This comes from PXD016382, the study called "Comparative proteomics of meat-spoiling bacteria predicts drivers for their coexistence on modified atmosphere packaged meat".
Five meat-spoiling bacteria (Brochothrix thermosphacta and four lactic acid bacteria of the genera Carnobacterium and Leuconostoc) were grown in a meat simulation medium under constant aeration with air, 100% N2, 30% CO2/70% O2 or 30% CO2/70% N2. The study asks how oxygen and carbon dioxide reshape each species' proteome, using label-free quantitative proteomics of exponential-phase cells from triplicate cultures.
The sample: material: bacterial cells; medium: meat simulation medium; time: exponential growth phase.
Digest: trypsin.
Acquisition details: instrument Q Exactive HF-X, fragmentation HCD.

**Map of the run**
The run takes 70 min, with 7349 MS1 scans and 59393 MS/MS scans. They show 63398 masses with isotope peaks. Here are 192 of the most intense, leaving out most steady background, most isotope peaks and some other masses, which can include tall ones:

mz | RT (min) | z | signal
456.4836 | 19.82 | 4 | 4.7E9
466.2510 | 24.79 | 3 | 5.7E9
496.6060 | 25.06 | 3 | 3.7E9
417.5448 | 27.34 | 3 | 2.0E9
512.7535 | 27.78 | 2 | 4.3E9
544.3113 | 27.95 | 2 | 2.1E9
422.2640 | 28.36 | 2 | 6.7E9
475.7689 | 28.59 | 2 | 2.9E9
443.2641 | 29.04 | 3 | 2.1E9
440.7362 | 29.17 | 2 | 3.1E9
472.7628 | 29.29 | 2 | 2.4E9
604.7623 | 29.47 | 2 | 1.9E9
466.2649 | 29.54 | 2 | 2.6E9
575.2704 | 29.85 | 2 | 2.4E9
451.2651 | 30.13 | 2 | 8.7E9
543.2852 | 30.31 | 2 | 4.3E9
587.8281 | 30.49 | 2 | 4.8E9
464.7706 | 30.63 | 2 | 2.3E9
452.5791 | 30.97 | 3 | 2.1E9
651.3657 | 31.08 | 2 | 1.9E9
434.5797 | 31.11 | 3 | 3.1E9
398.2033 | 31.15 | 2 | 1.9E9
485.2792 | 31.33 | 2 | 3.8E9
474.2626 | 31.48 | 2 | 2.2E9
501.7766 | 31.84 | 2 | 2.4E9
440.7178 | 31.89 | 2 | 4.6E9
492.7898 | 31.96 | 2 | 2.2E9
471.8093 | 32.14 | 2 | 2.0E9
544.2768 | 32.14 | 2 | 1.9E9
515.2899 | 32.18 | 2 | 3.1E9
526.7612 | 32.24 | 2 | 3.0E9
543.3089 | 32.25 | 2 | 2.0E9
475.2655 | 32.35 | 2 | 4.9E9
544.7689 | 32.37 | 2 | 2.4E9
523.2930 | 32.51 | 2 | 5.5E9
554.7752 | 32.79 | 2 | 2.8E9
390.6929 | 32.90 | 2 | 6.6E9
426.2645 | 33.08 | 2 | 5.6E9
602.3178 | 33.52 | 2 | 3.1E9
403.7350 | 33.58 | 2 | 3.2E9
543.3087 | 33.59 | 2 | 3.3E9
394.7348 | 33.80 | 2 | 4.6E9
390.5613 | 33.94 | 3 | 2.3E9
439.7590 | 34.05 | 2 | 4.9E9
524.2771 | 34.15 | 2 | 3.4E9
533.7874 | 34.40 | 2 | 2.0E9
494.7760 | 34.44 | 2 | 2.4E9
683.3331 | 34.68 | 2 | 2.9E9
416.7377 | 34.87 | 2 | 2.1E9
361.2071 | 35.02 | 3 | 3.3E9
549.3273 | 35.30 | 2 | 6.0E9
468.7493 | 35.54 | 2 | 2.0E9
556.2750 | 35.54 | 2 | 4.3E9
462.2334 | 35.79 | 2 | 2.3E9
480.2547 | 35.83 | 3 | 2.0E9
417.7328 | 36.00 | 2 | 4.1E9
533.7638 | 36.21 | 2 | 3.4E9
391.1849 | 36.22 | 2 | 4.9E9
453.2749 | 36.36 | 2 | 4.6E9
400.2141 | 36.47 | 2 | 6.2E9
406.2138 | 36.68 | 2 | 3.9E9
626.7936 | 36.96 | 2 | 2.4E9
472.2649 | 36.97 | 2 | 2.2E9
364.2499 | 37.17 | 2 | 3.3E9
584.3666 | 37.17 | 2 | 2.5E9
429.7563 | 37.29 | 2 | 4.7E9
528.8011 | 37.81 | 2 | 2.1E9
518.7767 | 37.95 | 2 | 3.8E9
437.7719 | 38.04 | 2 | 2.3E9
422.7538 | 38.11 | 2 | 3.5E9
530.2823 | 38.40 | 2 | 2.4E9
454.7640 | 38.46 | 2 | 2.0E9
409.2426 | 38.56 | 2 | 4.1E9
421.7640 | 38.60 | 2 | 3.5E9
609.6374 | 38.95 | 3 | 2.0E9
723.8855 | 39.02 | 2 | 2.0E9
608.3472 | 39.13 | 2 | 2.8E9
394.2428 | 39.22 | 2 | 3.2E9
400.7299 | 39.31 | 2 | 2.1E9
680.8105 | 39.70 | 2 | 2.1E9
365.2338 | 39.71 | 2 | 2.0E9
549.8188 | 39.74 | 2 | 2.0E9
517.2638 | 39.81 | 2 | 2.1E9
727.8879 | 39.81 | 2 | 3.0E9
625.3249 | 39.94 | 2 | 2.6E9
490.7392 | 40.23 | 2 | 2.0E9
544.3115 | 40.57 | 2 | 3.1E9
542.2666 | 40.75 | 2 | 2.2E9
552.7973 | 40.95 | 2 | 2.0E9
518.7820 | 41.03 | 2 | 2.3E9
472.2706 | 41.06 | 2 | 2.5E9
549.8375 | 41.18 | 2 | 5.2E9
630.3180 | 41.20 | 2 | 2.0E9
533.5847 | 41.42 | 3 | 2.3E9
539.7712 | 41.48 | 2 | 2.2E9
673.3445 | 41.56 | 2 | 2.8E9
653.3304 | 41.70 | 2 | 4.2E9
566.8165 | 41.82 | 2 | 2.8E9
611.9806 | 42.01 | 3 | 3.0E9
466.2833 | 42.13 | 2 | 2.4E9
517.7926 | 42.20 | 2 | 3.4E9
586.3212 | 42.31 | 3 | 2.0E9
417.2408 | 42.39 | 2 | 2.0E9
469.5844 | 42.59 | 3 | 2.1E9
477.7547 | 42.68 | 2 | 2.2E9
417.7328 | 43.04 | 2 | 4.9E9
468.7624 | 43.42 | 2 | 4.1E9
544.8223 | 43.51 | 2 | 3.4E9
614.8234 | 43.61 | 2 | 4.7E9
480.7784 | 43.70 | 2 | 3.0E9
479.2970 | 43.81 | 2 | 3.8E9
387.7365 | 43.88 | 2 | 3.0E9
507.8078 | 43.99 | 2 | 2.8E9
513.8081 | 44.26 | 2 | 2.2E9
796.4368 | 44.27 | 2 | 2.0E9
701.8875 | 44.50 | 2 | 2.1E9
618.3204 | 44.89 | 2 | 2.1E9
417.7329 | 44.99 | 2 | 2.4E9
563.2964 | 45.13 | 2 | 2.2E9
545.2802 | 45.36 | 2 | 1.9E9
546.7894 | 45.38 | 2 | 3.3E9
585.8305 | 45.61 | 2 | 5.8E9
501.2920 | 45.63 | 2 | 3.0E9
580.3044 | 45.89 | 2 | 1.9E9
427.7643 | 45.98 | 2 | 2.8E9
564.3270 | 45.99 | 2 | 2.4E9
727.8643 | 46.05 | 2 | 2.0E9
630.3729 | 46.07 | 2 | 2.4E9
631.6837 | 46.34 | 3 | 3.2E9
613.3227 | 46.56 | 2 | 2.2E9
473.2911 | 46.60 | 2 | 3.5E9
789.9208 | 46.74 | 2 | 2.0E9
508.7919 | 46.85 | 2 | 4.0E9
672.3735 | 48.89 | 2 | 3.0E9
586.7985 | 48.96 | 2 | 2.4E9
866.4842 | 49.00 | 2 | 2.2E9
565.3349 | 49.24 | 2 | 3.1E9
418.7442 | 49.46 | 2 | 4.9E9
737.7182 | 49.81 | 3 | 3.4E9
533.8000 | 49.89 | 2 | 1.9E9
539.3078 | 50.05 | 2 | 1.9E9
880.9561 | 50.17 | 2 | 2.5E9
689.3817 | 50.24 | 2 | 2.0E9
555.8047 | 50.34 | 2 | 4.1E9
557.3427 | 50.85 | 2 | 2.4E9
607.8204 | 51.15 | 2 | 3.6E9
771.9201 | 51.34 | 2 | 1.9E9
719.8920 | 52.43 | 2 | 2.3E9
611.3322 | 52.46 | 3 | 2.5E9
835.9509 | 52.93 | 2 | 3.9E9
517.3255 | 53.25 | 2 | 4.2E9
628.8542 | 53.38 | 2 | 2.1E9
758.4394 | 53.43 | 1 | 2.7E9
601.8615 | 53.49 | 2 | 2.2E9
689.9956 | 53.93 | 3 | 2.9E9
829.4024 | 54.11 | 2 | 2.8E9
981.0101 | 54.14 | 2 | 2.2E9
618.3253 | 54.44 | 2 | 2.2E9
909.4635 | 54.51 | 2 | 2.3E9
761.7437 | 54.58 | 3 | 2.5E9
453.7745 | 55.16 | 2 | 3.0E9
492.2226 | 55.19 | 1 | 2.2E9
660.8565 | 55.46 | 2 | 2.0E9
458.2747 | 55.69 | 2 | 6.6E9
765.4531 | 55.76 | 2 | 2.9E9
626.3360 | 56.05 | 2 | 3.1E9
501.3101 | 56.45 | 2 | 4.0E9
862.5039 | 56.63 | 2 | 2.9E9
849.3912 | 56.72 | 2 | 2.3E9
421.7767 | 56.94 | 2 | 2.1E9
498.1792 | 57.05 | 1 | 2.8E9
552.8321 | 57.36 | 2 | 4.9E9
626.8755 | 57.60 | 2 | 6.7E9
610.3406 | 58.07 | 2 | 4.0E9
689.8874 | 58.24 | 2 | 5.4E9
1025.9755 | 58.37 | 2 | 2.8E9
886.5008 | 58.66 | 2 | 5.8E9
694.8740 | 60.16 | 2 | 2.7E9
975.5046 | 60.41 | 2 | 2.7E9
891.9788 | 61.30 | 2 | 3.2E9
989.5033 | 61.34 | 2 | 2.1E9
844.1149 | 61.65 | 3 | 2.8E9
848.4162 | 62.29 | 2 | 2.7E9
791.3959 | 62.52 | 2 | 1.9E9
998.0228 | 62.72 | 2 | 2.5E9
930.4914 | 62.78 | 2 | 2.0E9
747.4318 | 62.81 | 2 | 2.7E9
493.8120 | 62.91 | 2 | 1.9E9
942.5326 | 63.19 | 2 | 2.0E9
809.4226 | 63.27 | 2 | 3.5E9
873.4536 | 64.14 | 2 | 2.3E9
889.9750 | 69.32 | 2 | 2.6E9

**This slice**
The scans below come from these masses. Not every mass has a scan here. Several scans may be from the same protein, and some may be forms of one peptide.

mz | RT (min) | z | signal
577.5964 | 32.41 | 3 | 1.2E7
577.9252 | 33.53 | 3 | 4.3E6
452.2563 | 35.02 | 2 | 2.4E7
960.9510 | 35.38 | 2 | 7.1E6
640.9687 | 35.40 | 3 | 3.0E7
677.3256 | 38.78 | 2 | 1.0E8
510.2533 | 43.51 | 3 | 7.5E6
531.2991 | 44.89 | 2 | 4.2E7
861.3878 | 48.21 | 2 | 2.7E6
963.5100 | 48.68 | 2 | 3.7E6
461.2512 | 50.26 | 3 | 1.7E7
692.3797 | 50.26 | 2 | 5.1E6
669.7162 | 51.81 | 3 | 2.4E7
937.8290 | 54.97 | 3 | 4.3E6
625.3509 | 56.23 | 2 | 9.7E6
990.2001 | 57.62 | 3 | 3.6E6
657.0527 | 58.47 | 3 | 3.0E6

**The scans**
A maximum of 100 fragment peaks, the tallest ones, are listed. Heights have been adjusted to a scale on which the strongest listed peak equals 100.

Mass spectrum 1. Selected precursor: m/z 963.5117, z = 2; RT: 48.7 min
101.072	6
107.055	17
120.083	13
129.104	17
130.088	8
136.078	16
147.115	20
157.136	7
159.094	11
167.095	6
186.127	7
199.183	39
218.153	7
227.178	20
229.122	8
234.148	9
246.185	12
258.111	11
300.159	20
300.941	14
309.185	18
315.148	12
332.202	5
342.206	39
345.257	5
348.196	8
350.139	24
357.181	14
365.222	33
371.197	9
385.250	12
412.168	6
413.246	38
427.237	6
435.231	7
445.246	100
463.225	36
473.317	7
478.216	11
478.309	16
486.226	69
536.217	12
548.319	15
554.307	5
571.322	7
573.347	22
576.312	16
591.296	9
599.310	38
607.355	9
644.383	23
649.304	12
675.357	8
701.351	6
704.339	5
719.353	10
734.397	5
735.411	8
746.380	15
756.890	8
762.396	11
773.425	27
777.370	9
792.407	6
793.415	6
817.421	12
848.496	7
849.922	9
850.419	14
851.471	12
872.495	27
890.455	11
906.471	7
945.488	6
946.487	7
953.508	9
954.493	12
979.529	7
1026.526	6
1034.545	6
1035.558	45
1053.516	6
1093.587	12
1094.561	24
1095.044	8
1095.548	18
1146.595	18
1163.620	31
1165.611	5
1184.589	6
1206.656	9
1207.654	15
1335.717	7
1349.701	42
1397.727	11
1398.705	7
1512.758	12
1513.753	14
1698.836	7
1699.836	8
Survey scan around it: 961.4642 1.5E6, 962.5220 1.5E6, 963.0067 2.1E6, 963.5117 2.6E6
Fragment annotation: 101.07 imm Q, 129.10 y(1)-18, 130.09 y(1)-17, 136.08 imm Y, 147.12 y(1), 159.09 imm W, 199.18 a(2), 227.18 b(2), 229.12 internal-ID, 234.15 y(2), 300.16 internal-IDA, 315.15 internal-WQ, 342.21 b(3), 348.20 y(3), 350.14 internal-DAY, 385.25 a(4), 413.25 b(4), 427.24 y(4)-18, 445.25 y(4), 463.23 internal-IDAY, 478.22 internal-YWQ, 536.22 internal-DAYW, 573.35 y(5), 576.31 b(5), 644.38 y(6), 675.36 y(11)^2+, 734.40 a(6), 756.89 y(12)^2+, 762.40 b(6), 773.43 y(7), 792.41 y(13)^2+, 849.92 y(14)^2+, 850.42 y(14)^2+ 13C, 872.50 y(8), 890.46 b(7), 906.47 y(15)^2+, 954.49 precursor-17^2+, 1035.56 y(9), 1053.52 b(8), 1146.60 y(10)-17, 1163.62 y(10), 1349.70 y(11), 1512.76 y(12), 1513.75 y(12) 13C, 1698.84 y(14), 1699.84 y(14) 13C
Potential peptides:
#1 IIDAYWQYVEAKPNSK selected as M+1	0.99
From: Cell division protein FtsI [Peptidoglycan synthetase] (C122C_0845, A0ABM9V368)

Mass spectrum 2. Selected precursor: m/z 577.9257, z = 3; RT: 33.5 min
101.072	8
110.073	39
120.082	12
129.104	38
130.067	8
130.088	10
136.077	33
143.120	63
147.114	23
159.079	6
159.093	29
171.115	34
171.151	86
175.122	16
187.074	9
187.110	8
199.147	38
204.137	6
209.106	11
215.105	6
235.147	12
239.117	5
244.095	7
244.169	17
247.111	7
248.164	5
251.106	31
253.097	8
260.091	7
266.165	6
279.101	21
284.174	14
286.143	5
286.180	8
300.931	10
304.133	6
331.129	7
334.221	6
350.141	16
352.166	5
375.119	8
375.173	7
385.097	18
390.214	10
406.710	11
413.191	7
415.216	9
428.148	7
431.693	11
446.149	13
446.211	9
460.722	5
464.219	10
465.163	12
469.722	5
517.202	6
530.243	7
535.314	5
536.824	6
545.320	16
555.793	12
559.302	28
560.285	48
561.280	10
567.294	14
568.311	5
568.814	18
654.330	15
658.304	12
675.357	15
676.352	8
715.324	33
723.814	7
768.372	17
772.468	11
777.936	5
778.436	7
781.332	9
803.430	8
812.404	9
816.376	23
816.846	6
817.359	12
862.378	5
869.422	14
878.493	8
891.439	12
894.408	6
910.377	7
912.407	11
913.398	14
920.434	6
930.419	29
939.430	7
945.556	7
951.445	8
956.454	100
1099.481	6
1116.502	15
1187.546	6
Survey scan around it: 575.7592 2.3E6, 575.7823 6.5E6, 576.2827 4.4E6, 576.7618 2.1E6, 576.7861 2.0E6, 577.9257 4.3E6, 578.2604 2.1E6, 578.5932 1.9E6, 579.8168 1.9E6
Fragment annotation: 110.07 imm H, 129.10 y(1)-18, 130.09 y(1)-17, 143.12 a(2), 147.11 y(1), 159.09 imm W, 171.12 b(2), 244.10 internal-AN[Deamidated]G, 260.09 internal-N[Deamidated]GS, 266.17 y(2)-18, 284.17 y(2), 286.14 b(3), 331.13 internal-AN[Deamidated]GS, 375.12 internal-N[Deamidated]GSD, 415.22 y(3), 530.24 y(4), 658.30 y(6), 715.32 y(7), 723.81 y(14)^2+, 781.33 y(15)^2+, 816.38 y(8), 816.85 y(16)^2+, 912.41 y(9)-18, 913.40 y(9)-17, 930.42 y(9), 1099.48 y(10)-17, 1116.50 y(10), 1187.55 y(11)
Potential peptides:
#1 VAN[Deamidated]GSDAWNTGGADMHK	0.99
From: Cell division protein FtsI [Peptidoglycan synthetase] (C122C_0845, A0ABM9V368)

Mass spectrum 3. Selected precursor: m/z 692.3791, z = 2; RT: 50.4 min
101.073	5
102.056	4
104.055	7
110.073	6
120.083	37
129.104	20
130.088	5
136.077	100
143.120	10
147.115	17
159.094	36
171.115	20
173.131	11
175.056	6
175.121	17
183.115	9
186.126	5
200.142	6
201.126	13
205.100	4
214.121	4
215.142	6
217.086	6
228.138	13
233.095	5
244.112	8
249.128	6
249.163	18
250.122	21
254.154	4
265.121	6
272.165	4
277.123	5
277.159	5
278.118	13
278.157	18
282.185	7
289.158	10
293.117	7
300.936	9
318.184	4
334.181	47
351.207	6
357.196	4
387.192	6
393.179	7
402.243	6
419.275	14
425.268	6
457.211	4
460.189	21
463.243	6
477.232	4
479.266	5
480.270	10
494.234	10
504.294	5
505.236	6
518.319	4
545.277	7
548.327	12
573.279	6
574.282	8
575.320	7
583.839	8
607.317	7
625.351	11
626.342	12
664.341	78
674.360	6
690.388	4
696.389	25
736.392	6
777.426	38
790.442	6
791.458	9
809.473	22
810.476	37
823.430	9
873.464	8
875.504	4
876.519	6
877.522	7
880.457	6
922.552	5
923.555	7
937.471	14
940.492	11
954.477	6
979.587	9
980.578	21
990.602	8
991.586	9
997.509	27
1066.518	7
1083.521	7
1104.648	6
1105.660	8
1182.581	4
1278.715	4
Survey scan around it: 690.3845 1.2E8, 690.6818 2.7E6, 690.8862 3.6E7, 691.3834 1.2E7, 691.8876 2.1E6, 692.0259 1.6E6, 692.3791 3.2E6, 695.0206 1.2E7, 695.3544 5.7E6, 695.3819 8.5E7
Fragment annotation: 102.06 imm E, 110.07 imm H, 159.09 imm W, 175.12 y(1), 217.09 b(2), 425.27 y(3), 460.19 b(4), 545.28 a(5), 573.28 b(5), 574.28 b(5) 13C, 625.35 y(5), 696.39 y(6), 791.46 y(7)-18, 809.47 y(7), 810.48 y(7) 13C, 922.55 y(8), 923.56 y(8) 13C, 979.59 y(9)
Potential peptides:
#1 TDWGIIAAEHLR selected as M+2	0.90
From: Oxidoreductase (C122C_1293, A0A9Q3SV86)

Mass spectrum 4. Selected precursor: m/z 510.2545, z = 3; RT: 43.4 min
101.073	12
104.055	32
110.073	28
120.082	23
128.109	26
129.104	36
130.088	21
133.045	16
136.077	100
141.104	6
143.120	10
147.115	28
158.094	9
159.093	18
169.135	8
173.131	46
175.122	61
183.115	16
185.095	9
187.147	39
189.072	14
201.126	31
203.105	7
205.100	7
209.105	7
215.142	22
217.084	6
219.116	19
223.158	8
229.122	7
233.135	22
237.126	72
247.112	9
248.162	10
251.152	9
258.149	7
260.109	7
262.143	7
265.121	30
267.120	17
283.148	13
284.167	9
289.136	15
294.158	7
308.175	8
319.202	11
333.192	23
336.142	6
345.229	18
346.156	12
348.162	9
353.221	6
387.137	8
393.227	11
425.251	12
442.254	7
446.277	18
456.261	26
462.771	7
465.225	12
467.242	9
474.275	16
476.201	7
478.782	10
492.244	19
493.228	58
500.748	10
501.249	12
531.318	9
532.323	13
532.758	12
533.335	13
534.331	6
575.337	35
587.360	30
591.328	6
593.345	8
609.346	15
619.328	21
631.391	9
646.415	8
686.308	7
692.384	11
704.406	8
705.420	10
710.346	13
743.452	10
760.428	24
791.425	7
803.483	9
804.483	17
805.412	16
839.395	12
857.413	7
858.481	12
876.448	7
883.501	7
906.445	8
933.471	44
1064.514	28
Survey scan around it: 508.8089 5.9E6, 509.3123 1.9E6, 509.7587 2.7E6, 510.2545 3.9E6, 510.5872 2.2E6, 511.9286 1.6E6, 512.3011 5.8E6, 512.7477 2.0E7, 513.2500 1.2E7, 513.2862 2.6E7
Fragment annotation: 104.06 imm M, 110.07 imm H, 129.10 y(1)-18, 130.09 y(1)-17, 136.08 imm Y, 147.12 y(1), 159.09 imm W, 173.13 a(2), 183.12 b(2)-18, 201.13 b(2), 248.16 y(2), 260.11 internal-MGA, 284.17 b(3)-18, 319.20 y(3), 456.26 y(4), 467.24 y(8)^2+, 532.76 y(9)^2+, 619.33 y(5), 805.41 y(6), 876.45 y(7), 933.47 y(8), 1064.51 y(9)
Potential peptides:
#1 VTTYMGAWYHATK	0.99
From: Oxidoreductase (C122C_1293, A0A9Q3SV86)

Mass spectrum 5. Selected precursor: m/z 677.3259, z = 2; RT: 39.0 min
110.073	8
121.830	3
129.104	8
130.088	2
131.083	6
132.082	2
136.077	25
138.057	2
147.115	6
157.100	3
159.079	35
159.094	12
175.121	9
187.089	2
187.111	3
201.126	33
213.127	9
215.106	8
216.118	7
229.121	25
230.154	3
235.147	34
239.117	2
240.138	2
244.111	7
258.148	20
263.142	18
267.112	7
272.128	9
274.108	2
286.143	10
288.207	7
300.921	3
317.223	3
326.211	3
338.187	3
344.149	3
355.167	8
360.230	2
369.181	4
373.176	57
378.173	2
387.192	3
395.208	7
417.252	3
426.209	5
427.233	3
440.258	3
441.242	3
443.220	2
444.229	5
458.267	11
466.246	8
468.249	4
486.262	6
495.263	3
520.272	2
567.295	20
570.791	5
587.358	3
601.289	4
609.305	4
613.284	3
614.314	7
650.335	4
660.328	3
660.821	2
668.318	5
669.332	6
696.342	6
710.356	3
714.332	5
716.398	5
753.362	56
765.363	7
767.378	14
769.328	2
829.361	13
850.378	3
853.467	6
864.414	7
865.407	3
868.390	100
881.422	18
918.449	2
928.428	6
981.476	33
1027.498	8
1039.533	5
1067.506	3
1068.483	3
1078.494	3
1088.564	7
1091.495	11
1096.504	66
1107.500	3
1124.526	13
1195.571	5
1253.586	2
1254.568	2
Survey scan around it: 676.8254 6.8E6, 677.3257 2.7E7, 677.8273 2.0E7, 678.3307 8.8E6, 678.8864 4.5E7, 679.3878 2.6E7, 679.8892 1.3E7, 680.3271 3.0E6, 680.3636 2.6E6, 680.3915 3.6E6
Fragment annotation: 129.10 internal-GV-28, 131.08 a(2), 136.08 imm Y, 157.10 internal-GV, 159.08 b(2), 175.12 y(1), 187.11 internal-VD-28, 201.13 internal-DI-28, 215.11 internal-VD, 229.12 internal-DI, 230.15 a(3), 240.14 b(3)-18, 258.15 b(3), 272.13 internal-GVD, 286.14 internal-IDG, 338.19 y(2), 344.15 internal-DID, 355.17 b(4)-18, 373.18 b(4), 395.21 y(3), 443.22 internal-VDID, 458.27 a(5), 466.25 y(4), 468.25 b(5)-18, 486.26 b(5), 567.30 y(5), 601.29 b(6), 668.32 precursor-18^2+, 696.34 y(6), 753.36 y(7), 850.38 y(8)-18, 868.39 y(8), 981.48 y(9), 1078.49 y(10)-18, 1096.50 y(10), 1195.57 y(11)
Potential peptides:
#1 TGVDIDGETAGYR	0.99
From: Cell division protein FtsI [Peptidoglycan synthetase] (C122C_0845, A0ABM9V368)

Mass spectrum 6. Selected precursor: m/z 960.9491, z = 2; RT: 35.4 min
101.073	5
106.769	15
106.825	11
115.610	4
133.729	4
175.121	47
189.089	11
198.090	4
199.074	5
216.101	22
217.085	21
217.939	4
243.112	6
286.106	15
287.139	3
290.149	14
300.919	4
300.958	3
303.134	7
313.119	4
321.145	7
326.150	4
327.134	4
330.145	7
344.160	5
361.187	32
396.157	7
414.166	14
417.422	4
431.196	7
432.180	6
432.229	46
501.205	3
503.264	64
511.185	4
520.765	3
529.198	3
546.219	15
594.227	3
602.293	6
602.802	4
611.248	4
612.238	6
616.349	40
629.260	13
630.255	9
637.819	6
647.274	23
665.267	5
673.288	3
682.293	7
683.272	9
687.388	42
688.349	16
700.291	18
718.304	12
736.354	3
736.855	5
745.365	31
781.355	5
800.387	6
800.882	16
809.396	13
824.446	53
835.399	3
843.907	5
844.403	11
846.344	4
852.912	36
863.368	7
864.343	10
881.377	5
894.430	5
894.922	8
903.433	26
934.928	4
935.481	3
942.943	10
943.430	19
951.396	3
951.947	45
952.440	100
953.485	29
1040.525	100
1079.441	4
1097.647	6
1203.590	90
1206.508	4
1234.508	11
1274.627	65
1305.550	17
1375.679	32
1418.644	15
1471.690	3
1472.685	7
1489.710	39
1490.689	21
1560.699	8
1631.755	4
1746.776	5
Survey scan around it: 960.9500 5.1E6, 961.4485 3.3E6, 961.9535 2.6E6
Fragment annotation: 101.07 imm Q, 175.12 y(1), 189.09 a(2), 198.09 internal-SQ-18, 199.07 b(2)-18, 216.10 internal-SQ, 217.09 b(2), 243.11 internal-QN, 286.11 b(3)-18, 287.14 internal-NTA, 290.15 y(2), 330.15 internal-SQN, 344.16 y(3)-17, 361.19 y(3), 414.17 b(4)-18, 431.20 internal-TSQN, 432.18 b(4), 432.23 y(4), 503.26 y(5), 520.77 y(10)^2+, 529.20 b(5)-17, 546.22 b(5), 602.29 y(11)^2+, 616.35 y(6), 629.26 b(6)-18, 637.82 y(12)^2+, 647.27 b(6), 687.39 y(7), 688.35 y(13)^2+, 700.29 b(7)-18, 718.30 b(7), 736.35 y(14)-18^2+, 736.86 y(14)-17^2+, 745.37 y(14)^2+, 800.39 y(15)-18^2+, 800.88 y(15)-17^2+, 809.40 y(15)^2+, 824.45 y(8), 843.91 y(16)-18^2+, 844.40 y(16)-17^2+, 852.91 y(16)^2+, 863.37 b(8)-18, 864.34 b(8)-17, 881.38 b(8), 894.43 y(17)-18^2+, 894.92 y(17)-17^2+, 903.43 y(17)^2+, 935.48 y(9)-18, 951.95 precursor-18^2+, 952.44 precursor-17^2+, 953.49 y(9), 1040.53 y(10), 1079.44 b(10)-18, 1203.59 y(11), 1234.51 b(11), 1274.63 y(12), 1305.55 b(12), 1375.68 y(13), 1418.64 b(13), 1472.69 y(14)-17, 1489.71 y(14), 1560.70 b(15), 1631.76 b(16), 1746.78 b(17)
Potential peptides:
#1 DTSQNTAYSEHALAAADR	0.99
From: Oxidoreductase (C122C_1293, A0A9Q3SV86)

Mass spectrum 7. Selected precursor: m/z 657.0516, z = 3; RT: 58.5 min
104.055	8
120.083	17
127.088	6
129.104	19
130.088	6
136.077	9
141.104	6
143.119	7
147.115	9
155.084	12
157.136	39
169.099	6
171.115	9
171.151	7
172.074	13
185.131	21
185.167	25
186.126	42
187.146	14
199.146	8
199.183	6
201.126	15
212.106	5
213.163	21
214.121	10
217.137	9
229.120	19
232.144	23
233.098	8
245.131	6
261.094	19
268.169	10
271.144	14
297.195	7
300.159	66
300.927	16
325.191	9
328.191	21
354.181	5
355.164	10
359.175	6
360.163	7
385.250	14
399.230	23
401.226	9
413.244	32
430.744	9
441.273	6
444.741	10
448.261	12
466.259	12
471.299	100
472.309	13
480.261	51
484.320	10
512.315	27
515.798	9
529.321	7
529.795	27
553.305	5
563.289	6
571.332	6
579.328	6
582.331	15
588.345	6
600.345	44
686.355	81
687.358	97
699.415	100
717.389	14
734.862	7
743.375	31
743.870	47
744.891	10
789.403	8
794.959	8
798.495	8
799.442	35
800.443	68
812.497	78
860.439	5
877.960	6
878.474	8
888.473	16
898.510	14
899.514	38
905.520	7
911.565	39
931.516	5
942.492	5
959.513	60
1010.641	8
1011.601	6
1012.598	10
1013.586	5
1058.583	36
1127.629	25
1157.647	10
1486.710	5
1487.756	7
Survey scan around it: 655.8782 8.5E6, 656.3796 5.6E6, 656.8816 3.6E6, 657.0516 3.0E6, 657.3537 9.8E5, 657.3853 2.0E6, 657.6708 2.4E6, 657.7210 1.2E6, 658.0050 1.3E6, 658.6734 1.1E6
Fragment annotation: 104.06 imm M, 120.08 imm F, 129.10 y(1)-18, 130.09 y(1)-17, 147.12 y(1), 212.11 internal-PGG, 233.10 a(2), 261.09 b(2), 325.19 internal-PGGI, 360.16 b(3), 401.23 internal-PFGV, 441.27 internal-VLVE, 444.74 b(8)^2+, 471.30 y(5), 480.26 b(9)^2+, 529.80 b(10)^2+, 571.33 internal-PFGVAV, 579.33 b(11)^2+, 582.33 y(6)-18, 600.35 y(6), 699.42 y(7), 789.40 b(7), 812.50 y(8), 888.47 b(8), 911.57 y(9), 931.52 a(9), 942.49 b(9)-17, 959.51 b(9), 1010.64 y(10), 1058.58 b(10), 1157.65 b(11)
Potential peptides:
#1 MEVKPFGVAVVLVEPGGIK	0.99
From: Oxidoreductase (C122C_1293, A0A9Q3SV86)

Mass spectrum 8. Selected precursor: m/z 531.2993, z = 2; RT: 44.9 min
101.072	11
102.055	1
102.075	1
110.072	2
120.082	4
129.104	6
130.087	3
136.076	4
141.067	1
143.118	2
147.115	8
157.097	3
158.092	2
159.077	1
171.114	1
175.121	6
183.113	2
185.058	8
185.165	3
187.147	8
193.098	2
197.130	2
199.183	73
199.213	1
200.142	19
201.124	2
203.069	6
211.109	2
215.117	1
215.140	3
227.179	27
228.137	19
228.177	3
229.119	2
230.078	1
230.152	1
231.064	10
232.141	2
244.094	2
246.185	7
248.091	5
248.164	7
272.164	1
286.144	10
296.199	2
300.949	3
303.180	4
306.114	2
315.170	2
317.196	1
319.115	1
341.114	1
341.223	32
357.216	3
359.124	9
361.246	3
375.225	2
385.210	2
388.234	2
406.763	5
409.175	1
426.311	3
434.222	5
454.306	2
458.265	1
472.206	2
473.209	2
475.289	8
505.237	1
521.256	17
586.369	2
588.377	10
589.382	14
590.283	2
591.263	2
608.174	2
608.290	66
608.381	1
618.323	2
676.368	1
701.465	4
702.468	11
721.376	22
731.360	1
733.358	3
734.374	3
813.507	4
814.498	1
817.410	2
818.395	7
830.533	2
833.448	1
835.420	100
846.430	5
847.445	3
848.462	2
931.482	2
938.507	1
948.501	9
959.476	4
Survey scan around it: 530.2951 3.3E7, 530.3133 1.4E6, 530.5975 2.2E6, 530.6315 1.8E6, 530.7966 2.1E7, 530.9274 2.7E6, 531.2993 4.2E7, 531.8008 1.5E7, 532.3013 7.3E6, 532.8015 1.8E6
Fragment annotation: 158.09 y(1)-17, 175.12 y(1), 183.11 internal-IS-18, 199.18 a(2), 200.14 internal-IN-28, 201.12 internal-IS, 215.12 y(2)-17, 227.18 b(2), 228.14 internal-IN, 232.14 y(2), 303.18 y(3), 306.11 internal-SSM, 315.17 internal-NIS, 341.22 b(3), 426.31 a(4), 434.22 y(4), 454.31 b(4), 521.26 y(5), 590.28 y(6)-18, 591.26 y(6)-17, 608.29 y(6), 721.38 y(7), 817.41 y(8)-18, 818.40 y(8)-17, 835.42 y(8), 931.48 y(9)-17, 948.50 y(9)
Potential peptides:
#1 IINISSMAGR	0.99
From: Oxidoreductase (C122C_1293, A0A9Q3SV86)

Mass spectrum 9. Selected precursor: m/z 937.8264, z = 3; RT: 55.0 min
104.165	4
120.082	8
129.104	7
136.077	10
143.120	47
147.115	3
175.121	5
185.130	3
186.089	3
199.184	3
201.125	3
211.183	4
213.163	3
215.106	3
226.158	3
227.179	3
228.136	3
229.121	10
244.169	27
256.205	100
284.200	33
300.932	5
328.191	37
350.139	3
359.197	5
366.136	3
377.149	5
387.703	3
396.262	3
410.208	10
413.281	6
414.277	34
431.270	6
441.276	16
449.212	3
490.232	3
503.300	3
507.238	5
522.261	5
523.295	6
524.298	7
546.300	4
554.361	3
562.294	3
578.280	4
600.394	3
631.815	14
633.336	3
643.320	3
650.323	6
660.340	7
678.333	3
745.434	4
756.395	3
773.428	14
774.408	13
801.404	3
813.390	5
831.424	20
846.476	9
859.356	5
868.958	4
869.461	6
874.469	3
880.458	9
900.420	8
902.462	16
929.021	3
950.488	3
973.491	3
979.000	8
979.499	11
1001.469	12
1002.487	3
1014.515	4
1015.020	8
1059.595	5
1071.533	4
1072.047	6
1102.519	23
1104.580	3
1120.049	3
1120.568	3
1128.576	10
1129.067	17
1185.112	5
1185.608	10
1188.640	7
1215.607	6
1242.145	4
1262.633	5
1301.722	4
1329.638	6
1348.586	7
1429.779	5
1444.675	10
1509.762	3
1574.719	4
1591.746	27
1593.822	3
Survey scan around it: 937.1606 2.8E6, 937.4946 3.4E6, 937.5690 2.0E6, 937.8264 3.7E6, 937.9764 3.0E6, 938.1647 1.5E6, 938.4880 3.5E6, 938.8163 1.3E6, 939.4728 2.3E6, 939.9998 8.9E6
Fragment annotation: 136.08 imm Y, 175.12 y(1), 201.13 a(2), 229.12 b(2), 328.19 b(3), 413.28 a(4), 441.28 b(4), 503.30 y(4), 554.36 b(5), 745.43 y(6), 846.48 y(7), 868.96 y(16)^2+, 869.46 y(16)^2+ 13C, 950.49 y(17)^2+, 979.00 y(18)^2+, 979.50 y(18)^2+ 13C, 1014.52 y(19)^2+, 1015.02 y(19)^2+ 13C, 1059.60 y(9), 1071.53 y(20)^2+, 1120.05 y(21)-18^2+, 1129.07 y(21)^2+, 1185.61 y(22)^2+, 1188.64 y(10), 1242.15 y(23)^2+, 1301.72 y(11), 1429.78 y(13)
Potential peptides:
#1 IDVLIN[Deamidated]NAGYGSYGAIENVTLEEAKR selected as M+1	0.50
#2 IDVLINN[Deamidated]AGYGSYGAIENVTLEEAKR selected as M+1	0.40
From: Oxidoreductase (C122C_1293, A0A9Q3SV86)

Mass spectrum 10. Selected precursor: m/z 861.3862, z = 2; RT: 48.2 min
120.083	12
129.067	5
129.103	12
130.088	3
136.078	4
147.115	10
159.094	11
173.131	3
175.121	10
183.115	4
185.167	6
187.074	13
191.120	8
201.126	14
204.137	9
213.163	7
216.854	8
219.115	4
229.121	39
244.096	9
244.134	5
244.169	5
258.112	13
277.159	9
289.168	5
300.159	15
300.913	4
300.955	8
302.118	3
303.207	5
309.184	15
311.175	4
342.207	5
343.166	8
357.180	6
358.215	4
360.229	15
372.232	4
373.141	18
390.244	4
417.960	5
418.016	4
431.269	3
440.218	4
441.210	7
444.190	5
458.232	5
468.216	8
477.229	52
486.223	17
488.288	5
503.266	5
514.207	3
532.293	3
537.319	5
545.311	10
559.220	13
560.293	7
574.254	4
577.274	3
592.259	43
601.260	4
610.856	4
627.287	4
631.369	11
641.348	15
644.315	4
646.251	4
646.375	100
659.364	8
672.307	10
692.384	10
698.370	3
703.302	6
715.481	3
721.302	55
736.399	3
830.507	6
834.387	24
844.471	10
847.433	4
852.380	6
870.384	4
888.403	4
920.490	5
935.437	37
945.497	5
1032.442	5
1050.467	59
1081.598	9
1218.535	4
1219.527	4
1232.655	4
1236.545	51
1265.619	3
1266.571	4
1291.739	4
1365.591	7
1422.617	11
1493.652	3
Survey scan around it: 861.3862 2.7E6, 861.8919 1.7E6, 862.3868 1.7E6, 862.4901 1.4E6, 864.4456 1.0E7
Fragment annotation: 129.07 internal-AG, 159.09 imm W, 175.12 y(1), 187.07 internal-DA, 201.13 a(2), 229.12 b(2), 244.10 internal-DAG, 258.11 internal-AGE, 289.17 y(2), 300.16 b(3), 302.12 internal-WD, 357.18 b(4), 373.14 internal-DAGE, 444.19 internal-AGEW, 458.23 a(5), 477.23 y(4), 486.22 b(5), 592.26 y(5), 644.32 a(6), 672.31 b(6), 703.30 y(12)-17^2+, 721.30 y(6), 834.39 y(7), 852.38 precursor-18^2+, 935.44 y(8), 1050.47 y(9), 1218.54 y(10)-18, 1219.53 y(10)-17, 1236.55 y(10), 1365.59 y(11), 1422.62 y(12), 1493.65 y(13)
Potential peptides:
#1 LDAGEWDTIEN[Deamidated]GMNR	0.99
From: Cell division protein FtsI [Peptidoglycan synthetase] (C122C_0845, A0ABM9V368)

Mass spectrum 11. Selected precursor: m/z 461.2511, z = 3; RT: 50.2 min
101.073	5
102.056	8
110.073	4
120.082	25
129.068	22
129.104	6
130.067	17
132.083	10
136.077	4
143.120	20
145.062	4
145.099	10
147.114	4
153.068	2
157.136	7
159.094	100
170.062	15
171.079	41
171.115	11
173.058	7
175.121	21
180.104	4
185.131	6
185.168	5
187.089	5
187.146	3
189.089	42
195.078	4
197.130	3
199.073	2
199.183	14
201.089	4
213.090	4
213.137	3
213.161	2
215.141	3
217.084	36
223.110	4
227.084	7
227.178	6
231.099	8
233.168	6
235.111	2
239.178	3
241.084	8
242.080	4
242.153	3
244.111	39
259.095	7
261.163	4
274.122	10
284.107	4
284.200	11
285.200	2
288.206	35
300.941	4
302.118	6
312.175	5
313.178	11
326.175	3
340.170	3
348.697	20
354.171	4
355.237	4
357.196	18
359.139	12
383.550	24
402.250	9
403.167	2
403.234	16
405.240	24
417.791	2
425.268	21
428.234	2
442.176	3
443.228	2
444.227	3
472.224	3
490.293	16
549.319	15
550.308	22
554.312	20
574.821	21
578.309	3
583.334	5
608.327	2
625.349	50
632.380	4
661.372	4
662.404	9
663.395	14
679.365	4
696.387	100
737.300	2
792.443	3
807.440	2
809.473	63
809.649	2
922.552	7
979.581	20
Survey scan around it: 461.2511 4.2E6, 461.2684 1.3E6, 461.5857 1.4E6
Fragment annotation: 102.06 imm E, 110.07 imm H, 143.12 internal-GI-28, 157.14 internal-IA-28, 159.09 imm W, 171.12 internal-GI, 175.12 y(1), 185.13 internal-IA, 189.09 a(2), 199.07 b(2)-18, 199.18 internal-II-28, 201.09 internal-AE, 213.14 y(3)^2+, 217.08 b(2), 227.18 internal-II, 244.11 internal-WG, 274.12 internal-DW-28, 284.20 internal-GII, 288.21 y(2), 302.12 internal-DW, 313.18 y(5)^2+, 348.70 y(6)^2+, 355.24 internal-GIIA, 357.20 internal-WGI, 359.14 internal-DWG, 403.17 b(3), 405.24 y(7)^2+, 425.27 y(3), 442.18 b(4)-18, 472.22 internal-DWGI, 490.29 y(9)^2+, 554.31 y(4), 574.82 y(10)-17^2+, 583.33 y(10)^2+, 608.33 y(5)-17, 625.35 y(5), 679.37 y(6)-17, 696.39 y(6), 792.44 y(7)-17, 809.47 y(7), 922.55 y(8), 979.58 y(9)
Potential peptides:
#1 TDWGIIAAEHLR	0.99
From: Oxidoreductase (C122C_1293, A0A9Q3SV86)

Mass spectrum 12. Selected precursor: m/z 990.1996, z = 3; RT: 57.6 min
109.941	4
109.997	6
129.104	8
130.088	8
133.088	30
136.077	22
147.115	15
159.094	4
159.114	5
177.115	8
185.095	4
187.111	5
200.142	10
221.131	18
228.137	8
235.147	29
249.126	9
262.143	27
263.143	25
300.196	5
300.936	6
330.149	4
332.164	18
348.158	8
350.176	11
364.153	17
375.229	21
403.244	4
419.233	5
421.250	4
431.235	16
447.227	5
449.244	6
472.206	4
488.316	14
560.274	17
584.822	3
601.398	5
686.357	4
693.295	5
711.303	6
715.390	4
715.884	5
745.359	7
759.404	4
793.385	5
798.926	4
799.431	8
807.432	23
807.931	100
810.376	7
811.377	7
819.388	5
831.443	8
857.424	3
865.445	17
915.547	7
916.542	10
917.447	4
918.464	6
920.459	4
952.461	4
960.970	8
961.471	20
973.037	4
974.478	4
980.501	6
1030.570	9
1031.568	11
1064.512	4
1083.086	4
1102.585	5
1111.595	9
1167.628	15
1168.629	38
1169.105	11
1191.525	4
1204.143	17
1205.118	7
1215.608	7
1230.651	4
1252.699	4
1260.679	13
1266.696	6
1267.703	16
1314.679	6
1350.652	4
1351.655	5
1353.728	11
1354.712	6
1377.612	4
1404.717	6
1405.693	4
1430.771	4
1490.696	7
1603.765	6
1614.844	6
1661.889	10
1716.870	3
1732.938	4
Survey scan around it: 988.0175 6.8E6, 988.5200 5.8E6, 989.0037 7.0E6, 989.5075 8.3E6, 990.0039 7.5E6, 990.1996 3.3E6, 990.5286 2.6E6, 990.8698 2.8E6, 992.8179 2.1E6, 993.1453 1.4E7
Fragment annotation: 129.10 y(1)-18, 130.09 y(1)-17, 136.08 imm Y, 147.12 y(1), 228.14 internal-VGA, 235.15 a(2), 262.14 y(2), 263.14 b(2), 300.20 internal-SVI, 332.16 b(3)-18, 350.18 b(3), 421.25 a(4), 431.24 b(4)-18, 449.24 b(4), 560.27 y(5), 745.36 y(7), 831.44 y(16)^2+, 973.04 y(19)^2+, 1083.09 y(21)^2+, 1102.59 y(22)-18^2+, 1111.60 y(22)^2+, 1204.14 y(24)^2+, 1215.61 y(12), 1260.68 y(25)^2+, 1314.68 y(13), 1353.73 y(27)^2+, 1661.89 y(16)
Potential peptides:
#1 YVSVIANGGYLVAPHIVGALTQGQPNSDK	0.99
From: Cell division protein FtsI [Peptidoglycan synthetase] (C122C_0845, A0ABM9V368)
Likely interfering peptide: TFDPSYVHDGAWLLLDK (2+, m/z 989.00): 249.13 b(2), 364.15 b(3), 375.23 y(3), 488.32 y(4), 601.40 y(5), 711.30 b(6), 810.38 b(7), 1030.57 y(9), 1167.63 y(10), 1266.70 y(11)

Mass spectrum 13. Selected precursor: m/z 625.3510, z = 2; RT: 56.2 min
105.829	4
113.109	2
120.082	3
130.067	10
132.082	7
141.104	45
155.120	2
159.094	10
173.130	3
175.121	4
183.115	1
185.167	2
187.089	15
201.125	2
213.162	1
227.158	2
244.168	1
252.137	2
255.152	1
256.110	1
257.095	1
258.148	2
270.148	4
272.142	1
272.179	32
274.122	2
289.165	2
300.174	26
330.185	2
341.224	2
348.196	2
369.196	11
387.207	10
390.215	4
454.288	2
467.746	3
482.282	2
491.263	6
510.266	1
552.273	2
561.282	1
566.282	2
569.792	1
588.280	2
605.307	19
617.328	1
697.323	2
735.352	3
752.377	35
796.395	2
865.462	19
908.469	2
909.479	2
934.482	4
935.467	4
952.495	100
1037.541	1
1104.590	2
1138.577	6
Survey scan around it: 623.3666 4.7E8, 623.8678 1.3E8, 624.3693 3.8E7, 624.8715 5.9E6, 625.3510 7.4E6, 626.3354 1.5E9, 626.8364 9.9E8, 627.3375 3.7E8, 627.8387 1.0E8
Fragment annotation: 175.12 y(1), 185.17 a(2), 213.16 b(2), 341.22 b(3), 566.28 y(4), 697.32 y(5), 796.40 y(6), 909.48 y(7), 1037.54 y(8)
Potential peptides:
#1 LVQLVMPYMR	0.90
From: Oxidoreductase (C122C_1293, A0A9Q3SV86)
Likely interfering peptide: LWSLFNTTNR (2+, m/z 626.33): 289.17 y(2), 300.17 b(2), 387.21 b(3), 390.22 y(3), 491.26 y(4), 605.31 y(5), 752.38 y(6), 865.46 y(7), 952.50 y(8), 1138.58 y(9)

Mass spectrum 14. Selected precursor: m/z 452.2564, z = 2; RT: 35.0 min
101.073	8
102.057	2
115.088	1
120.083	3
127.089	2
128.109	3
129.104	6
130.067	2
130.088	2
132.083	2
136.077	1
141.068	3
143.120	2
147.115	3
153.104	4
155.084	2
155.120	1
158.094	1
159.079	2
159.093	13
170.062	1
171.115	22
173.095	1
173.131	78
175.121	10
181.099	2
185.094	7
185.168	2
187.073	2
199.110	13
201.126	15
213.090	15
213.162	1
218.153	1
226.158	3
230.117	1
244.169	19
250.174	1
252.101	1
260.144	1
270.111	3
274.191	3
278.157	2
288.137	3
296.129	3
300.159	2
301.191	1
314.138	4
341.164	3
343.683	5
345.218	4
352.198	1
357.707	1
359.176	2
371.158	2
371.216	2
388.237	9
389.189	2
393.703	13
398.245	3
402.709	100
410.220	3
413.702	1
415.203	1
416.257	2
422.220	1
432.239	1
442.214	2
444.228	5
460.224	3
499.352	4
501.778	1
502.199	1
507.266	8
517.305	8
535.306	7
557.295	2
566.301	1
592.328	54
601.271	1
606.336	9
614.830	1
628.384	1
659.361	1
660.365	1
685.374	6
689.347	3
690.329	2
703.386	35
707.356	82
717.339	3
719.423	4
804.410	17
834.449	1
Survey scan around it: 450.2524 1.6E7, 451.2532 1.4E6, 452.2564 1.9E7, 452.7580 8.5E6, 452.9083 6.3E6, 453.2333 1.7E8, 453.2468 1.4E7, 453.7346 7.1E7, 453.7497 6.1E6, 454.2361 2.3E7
Fragment annotation: 129.10 y(1)-18, 130.09 y(1)-17, 147.12 y(1), 159.09 imm W, 173.13 a(2), 201.13 b(2), 226.16 y(2)-18, 244.17 y(2), 341.16 internal-WTA-18, 343.68 y(6)-17^2+, 345.22 y(3), 352.20 y(6)^2+, 359.18 internal-WTA, 398.25 y(4)-18, 416.26 y(4), 460.22 internal-WTAT, 517.31 y(5), 685.37 y(6)-18, 703.39 y(6)
Potential peptides:
#1 TVWTATPK	0.99
From: Cell division protein FtsI [Peptidoglycan synthetase] (C122C_0845, A0ABM9V368)

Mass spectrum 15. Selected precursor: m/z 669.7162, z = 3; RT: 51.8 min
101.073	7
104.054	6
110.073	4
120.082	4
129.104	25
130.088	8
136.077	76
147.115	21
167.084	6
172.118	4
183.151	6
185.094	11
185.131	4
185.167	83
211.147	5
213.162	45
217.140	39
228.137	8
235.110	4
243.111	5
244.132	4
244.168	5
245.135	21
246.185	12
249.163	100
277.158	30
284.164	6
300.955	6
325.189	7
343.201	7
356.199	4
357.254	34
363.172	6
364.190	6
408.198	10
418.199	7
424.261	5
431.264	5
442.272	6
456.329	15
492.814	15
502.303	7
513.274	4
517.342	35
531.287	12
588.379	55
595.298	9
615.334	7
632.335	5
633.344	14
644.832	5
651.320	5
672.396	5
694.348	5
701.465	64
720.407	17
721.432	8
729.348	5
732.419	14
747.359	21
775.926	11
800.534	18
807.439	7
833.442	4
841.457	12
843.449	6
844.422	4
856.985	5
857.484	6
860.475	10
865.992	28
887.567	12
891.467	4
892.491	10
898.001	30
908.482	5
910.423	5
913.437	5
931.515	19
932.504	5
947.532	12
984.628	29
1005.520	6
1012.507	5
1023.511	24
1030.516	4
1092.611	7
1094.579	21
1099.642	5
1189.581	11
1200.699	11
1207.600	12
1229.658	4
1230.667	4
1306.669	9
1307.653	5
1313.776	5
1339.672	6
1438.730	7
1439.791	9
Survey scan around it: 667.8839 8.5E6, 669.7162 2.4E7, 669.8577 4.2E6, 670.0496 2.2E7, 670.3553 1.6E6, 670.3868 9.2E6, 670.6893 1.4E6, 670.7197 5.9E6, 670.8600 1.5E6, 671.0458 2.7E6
Fragment annotation: 129.10 y(1)-18, 130.09 y(1)-17, 136.08 imm Y, 147.12 y(1), 167.08 internal-PS-18, 185.09 internal-PS, 185.13 internal-IA, 244.13 internal-DK, 246.19 y(2), 249.16 a(2), 277.16 b(2), 284.16 internal-PSV, 343.20 internal-IAGT, 364.19 b(3), 418.20 internal-SSDK, 492.81 y(10)^2+, 517.34 y(5), 588.38 y(6), 595.30 b(11)-18^2+, 644.83 b(12)-18^2+, 694.35 b(6), 701.47 y(7), 800.53 y(8), 807.44 b(7), 856.99 y(17)-18^2+, 857.48 y(17)-17^2+, 865.99 y(17)^2+, 887.57 y(9), 908.48 b(8), 947.53 y(18)^2+, 984.63 y(10), 1023.51 b(9), 1099.64 y(11), 1189.58 b(11)-18, 1200.70 y(12), 1207.60 b(11), 1306.67 b(12), 1313.78 y(13)
Potential peptides:
#1 LYSSDKLTDPSVIAGTIVK	0.99
From: Oxidoreductase (C122C_1293, A0A9Q3SV86)
Likely interfering peptide: LVLNQPIHSLGYTDVPLK (3+, m/z 669.72): 213.16 b(2), 357.25 y(3), 672.40 y(6), 892.49 y(8), 1092.61 y(10)

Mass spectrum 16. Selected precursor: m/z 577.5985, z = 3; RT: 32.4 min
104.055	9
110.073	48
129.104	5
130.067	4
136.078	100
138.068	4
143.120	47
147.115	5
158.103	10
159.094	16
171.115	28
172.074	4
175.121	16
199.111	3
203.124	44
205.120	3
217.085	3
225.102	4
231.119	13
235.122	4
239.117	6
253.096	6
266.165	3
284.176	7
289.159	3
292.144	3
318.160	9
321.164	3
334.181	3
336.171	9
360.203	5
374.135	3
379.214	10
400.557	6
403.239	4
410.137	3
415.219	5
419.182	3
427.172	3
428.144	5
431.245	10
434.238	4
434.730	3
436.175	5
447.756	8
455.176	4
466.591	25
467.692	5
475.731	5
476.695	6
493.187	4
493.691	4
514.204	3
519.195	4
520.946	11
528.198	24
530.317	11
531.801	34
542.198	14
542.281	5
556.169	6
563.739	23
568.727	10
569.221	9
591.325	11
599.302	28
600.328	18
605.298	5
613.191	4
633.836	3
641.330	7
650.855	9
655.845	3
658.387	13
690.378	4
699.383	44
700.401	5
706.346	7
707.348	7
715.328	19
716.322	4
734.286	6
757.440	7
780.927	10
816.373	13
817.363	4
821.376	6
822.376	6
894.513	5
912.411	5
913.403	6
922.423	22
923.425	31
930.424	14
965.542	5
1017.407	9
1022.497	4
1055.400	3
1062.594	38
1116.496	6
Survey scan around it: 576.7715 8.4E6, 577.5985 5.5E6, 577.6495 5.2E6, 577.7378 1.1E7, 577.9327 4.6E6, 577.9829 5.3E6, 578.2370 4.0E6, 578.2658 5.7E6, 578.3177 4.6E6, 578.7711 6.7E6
Relative to scan 2, the neutral mass is about 0.98 Da lighter. Shared peaks include scan 2's b(2), y(1), y(2), y(3), y(7), y(8), y(9) and y(10).
Fragment annotation: 104.06 imm M, 110.07 imm H, 129.10 y(1)-18, 143.12 a(2), 147.12 y(1), 159.09 imm W, 171.12 b(2), 266.17 y(2)-18, 284.18 y(2), 292.14 y(5)-18^2+, 374.14 internal-NGSD, 415.22 y(3), 455.18 internal-ADMH, 715.33 y(7), 816.37 y(8), 912.41 y(9)-18, 913.40 y(9)-17, 930.42 y(9), 1116.50 y(10)
Potential peptides:
#1 VANGSDAWNTGGADMHK	0.99
From: Cell division protein FtsI [Peptidoglycan synthetase] (C122C_0845, A0ABM9V368)
Likely interfering peptide: MVTDTSDIDR (2+, m/z 576.77): 175.12 y(1), 231.12 b(2), 605.30 y(5), 706.35 y(6), 821.38 y(7), 922.42 y(8)

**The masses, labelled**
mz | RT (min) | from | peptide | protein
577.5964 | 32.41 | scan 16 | VANGSDAWNTGGADMHK | Cell division protein FtsI [Peptidoglycan synthetase] (A0ABM9V368)
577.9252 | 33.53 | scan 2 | VAN[Deamidated]GSDAWNTGGADMHK | Cell division protein FtsI [Peptidoglycan synthetase] (A0ABM9V368)
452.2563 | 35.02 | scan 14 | TVWTATPK | Cell division protein FtsI [Peptidoglycan synthetase] (A0ABM9V368)
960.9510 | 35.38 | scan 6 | DTSQNTAYSEHALAAADR | Oxidoreductase (A0A9Q3SV86)
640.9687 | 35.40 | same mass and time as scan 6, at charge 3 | DTSQNTAYSEHALAAADR | Oxidoreductase (A0A9Q3SV86)
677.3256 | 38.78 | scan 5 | TGVDIDGETAGYR | Cell division protein FtsI [Peptidoglycan synthetase] (A0ABM9V368)
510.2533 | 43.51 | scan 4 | VTTYMGAWYHATK | Oxidoreductase (A0A9Q3SV86)
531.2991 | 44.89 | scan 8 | IINISSMAGR | Oxidoreductase (A0A9Q3SV86)
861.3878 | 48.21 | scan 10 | LDAGEWDTIEN[Deamidated]GMNR | Cell division protein FtsI [Peptidoglycan synthetase] (A0ABM9V368)
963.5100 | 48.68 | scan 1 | IIDAYWQYVEAKPNSK selected as M+1 | Cell division protein FtsI [Peptidoglycan synthetase] (A0ABM9V368)
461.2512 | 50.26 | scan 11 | TDWGIIAAEHLR | Oxidoreductase (A0A9Q3SV86)
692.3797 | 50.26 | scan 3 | TDWGIIAAEHLR selected as M+2 | Oxidoreductase (A0A9Q3SV86)
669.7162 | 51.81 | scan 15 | LYSSDKLTDPSVIAGTIVK | Oxidoreductase (A0A9Q3SV86)
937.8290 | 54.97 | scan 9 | IDVLIN[Deamidated]NAGYGSYGAIENVTLEEAKR selected as M+1 (uncertain) | Oxidoreductase (A0A9Q3SV86)
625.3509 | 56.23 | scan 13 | LVQLVMPYMR | Oxidoreductase (A0A9Q3SV86)
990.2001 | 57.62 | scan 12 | YVSVIANGGYLVAPHIVGALTQGQPNSDK | Cell division protein FtsI [Peptidoglycan synthetase] (A0ABM9V368)
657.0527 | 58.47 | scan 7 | MEVKPFGVAVVLVEPGGIK | Oxidoreductase (A0A9Q3SV86)

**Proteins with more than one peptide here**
- Scans 1, 2, 5, 10, 12, 14 and 16: 6 peptides of Cell division protein FtsI [Peptidoglycan synthetase] (C122C_0845, A0ABM9V368). These scans cover residues 498-510, 540-568, 571-578, 585-616 and 675-690 of its 690 residues.
- Scans 3, 4, 6, 7, 8, 9, 11, 13 and 15: 8 peptides of Oxidoreductase (C122C_1293, A0A9Q3SV86). These scans cover residues 76-101, 113-122, 129-151, 163-211 and 215-233 of its 273 residues.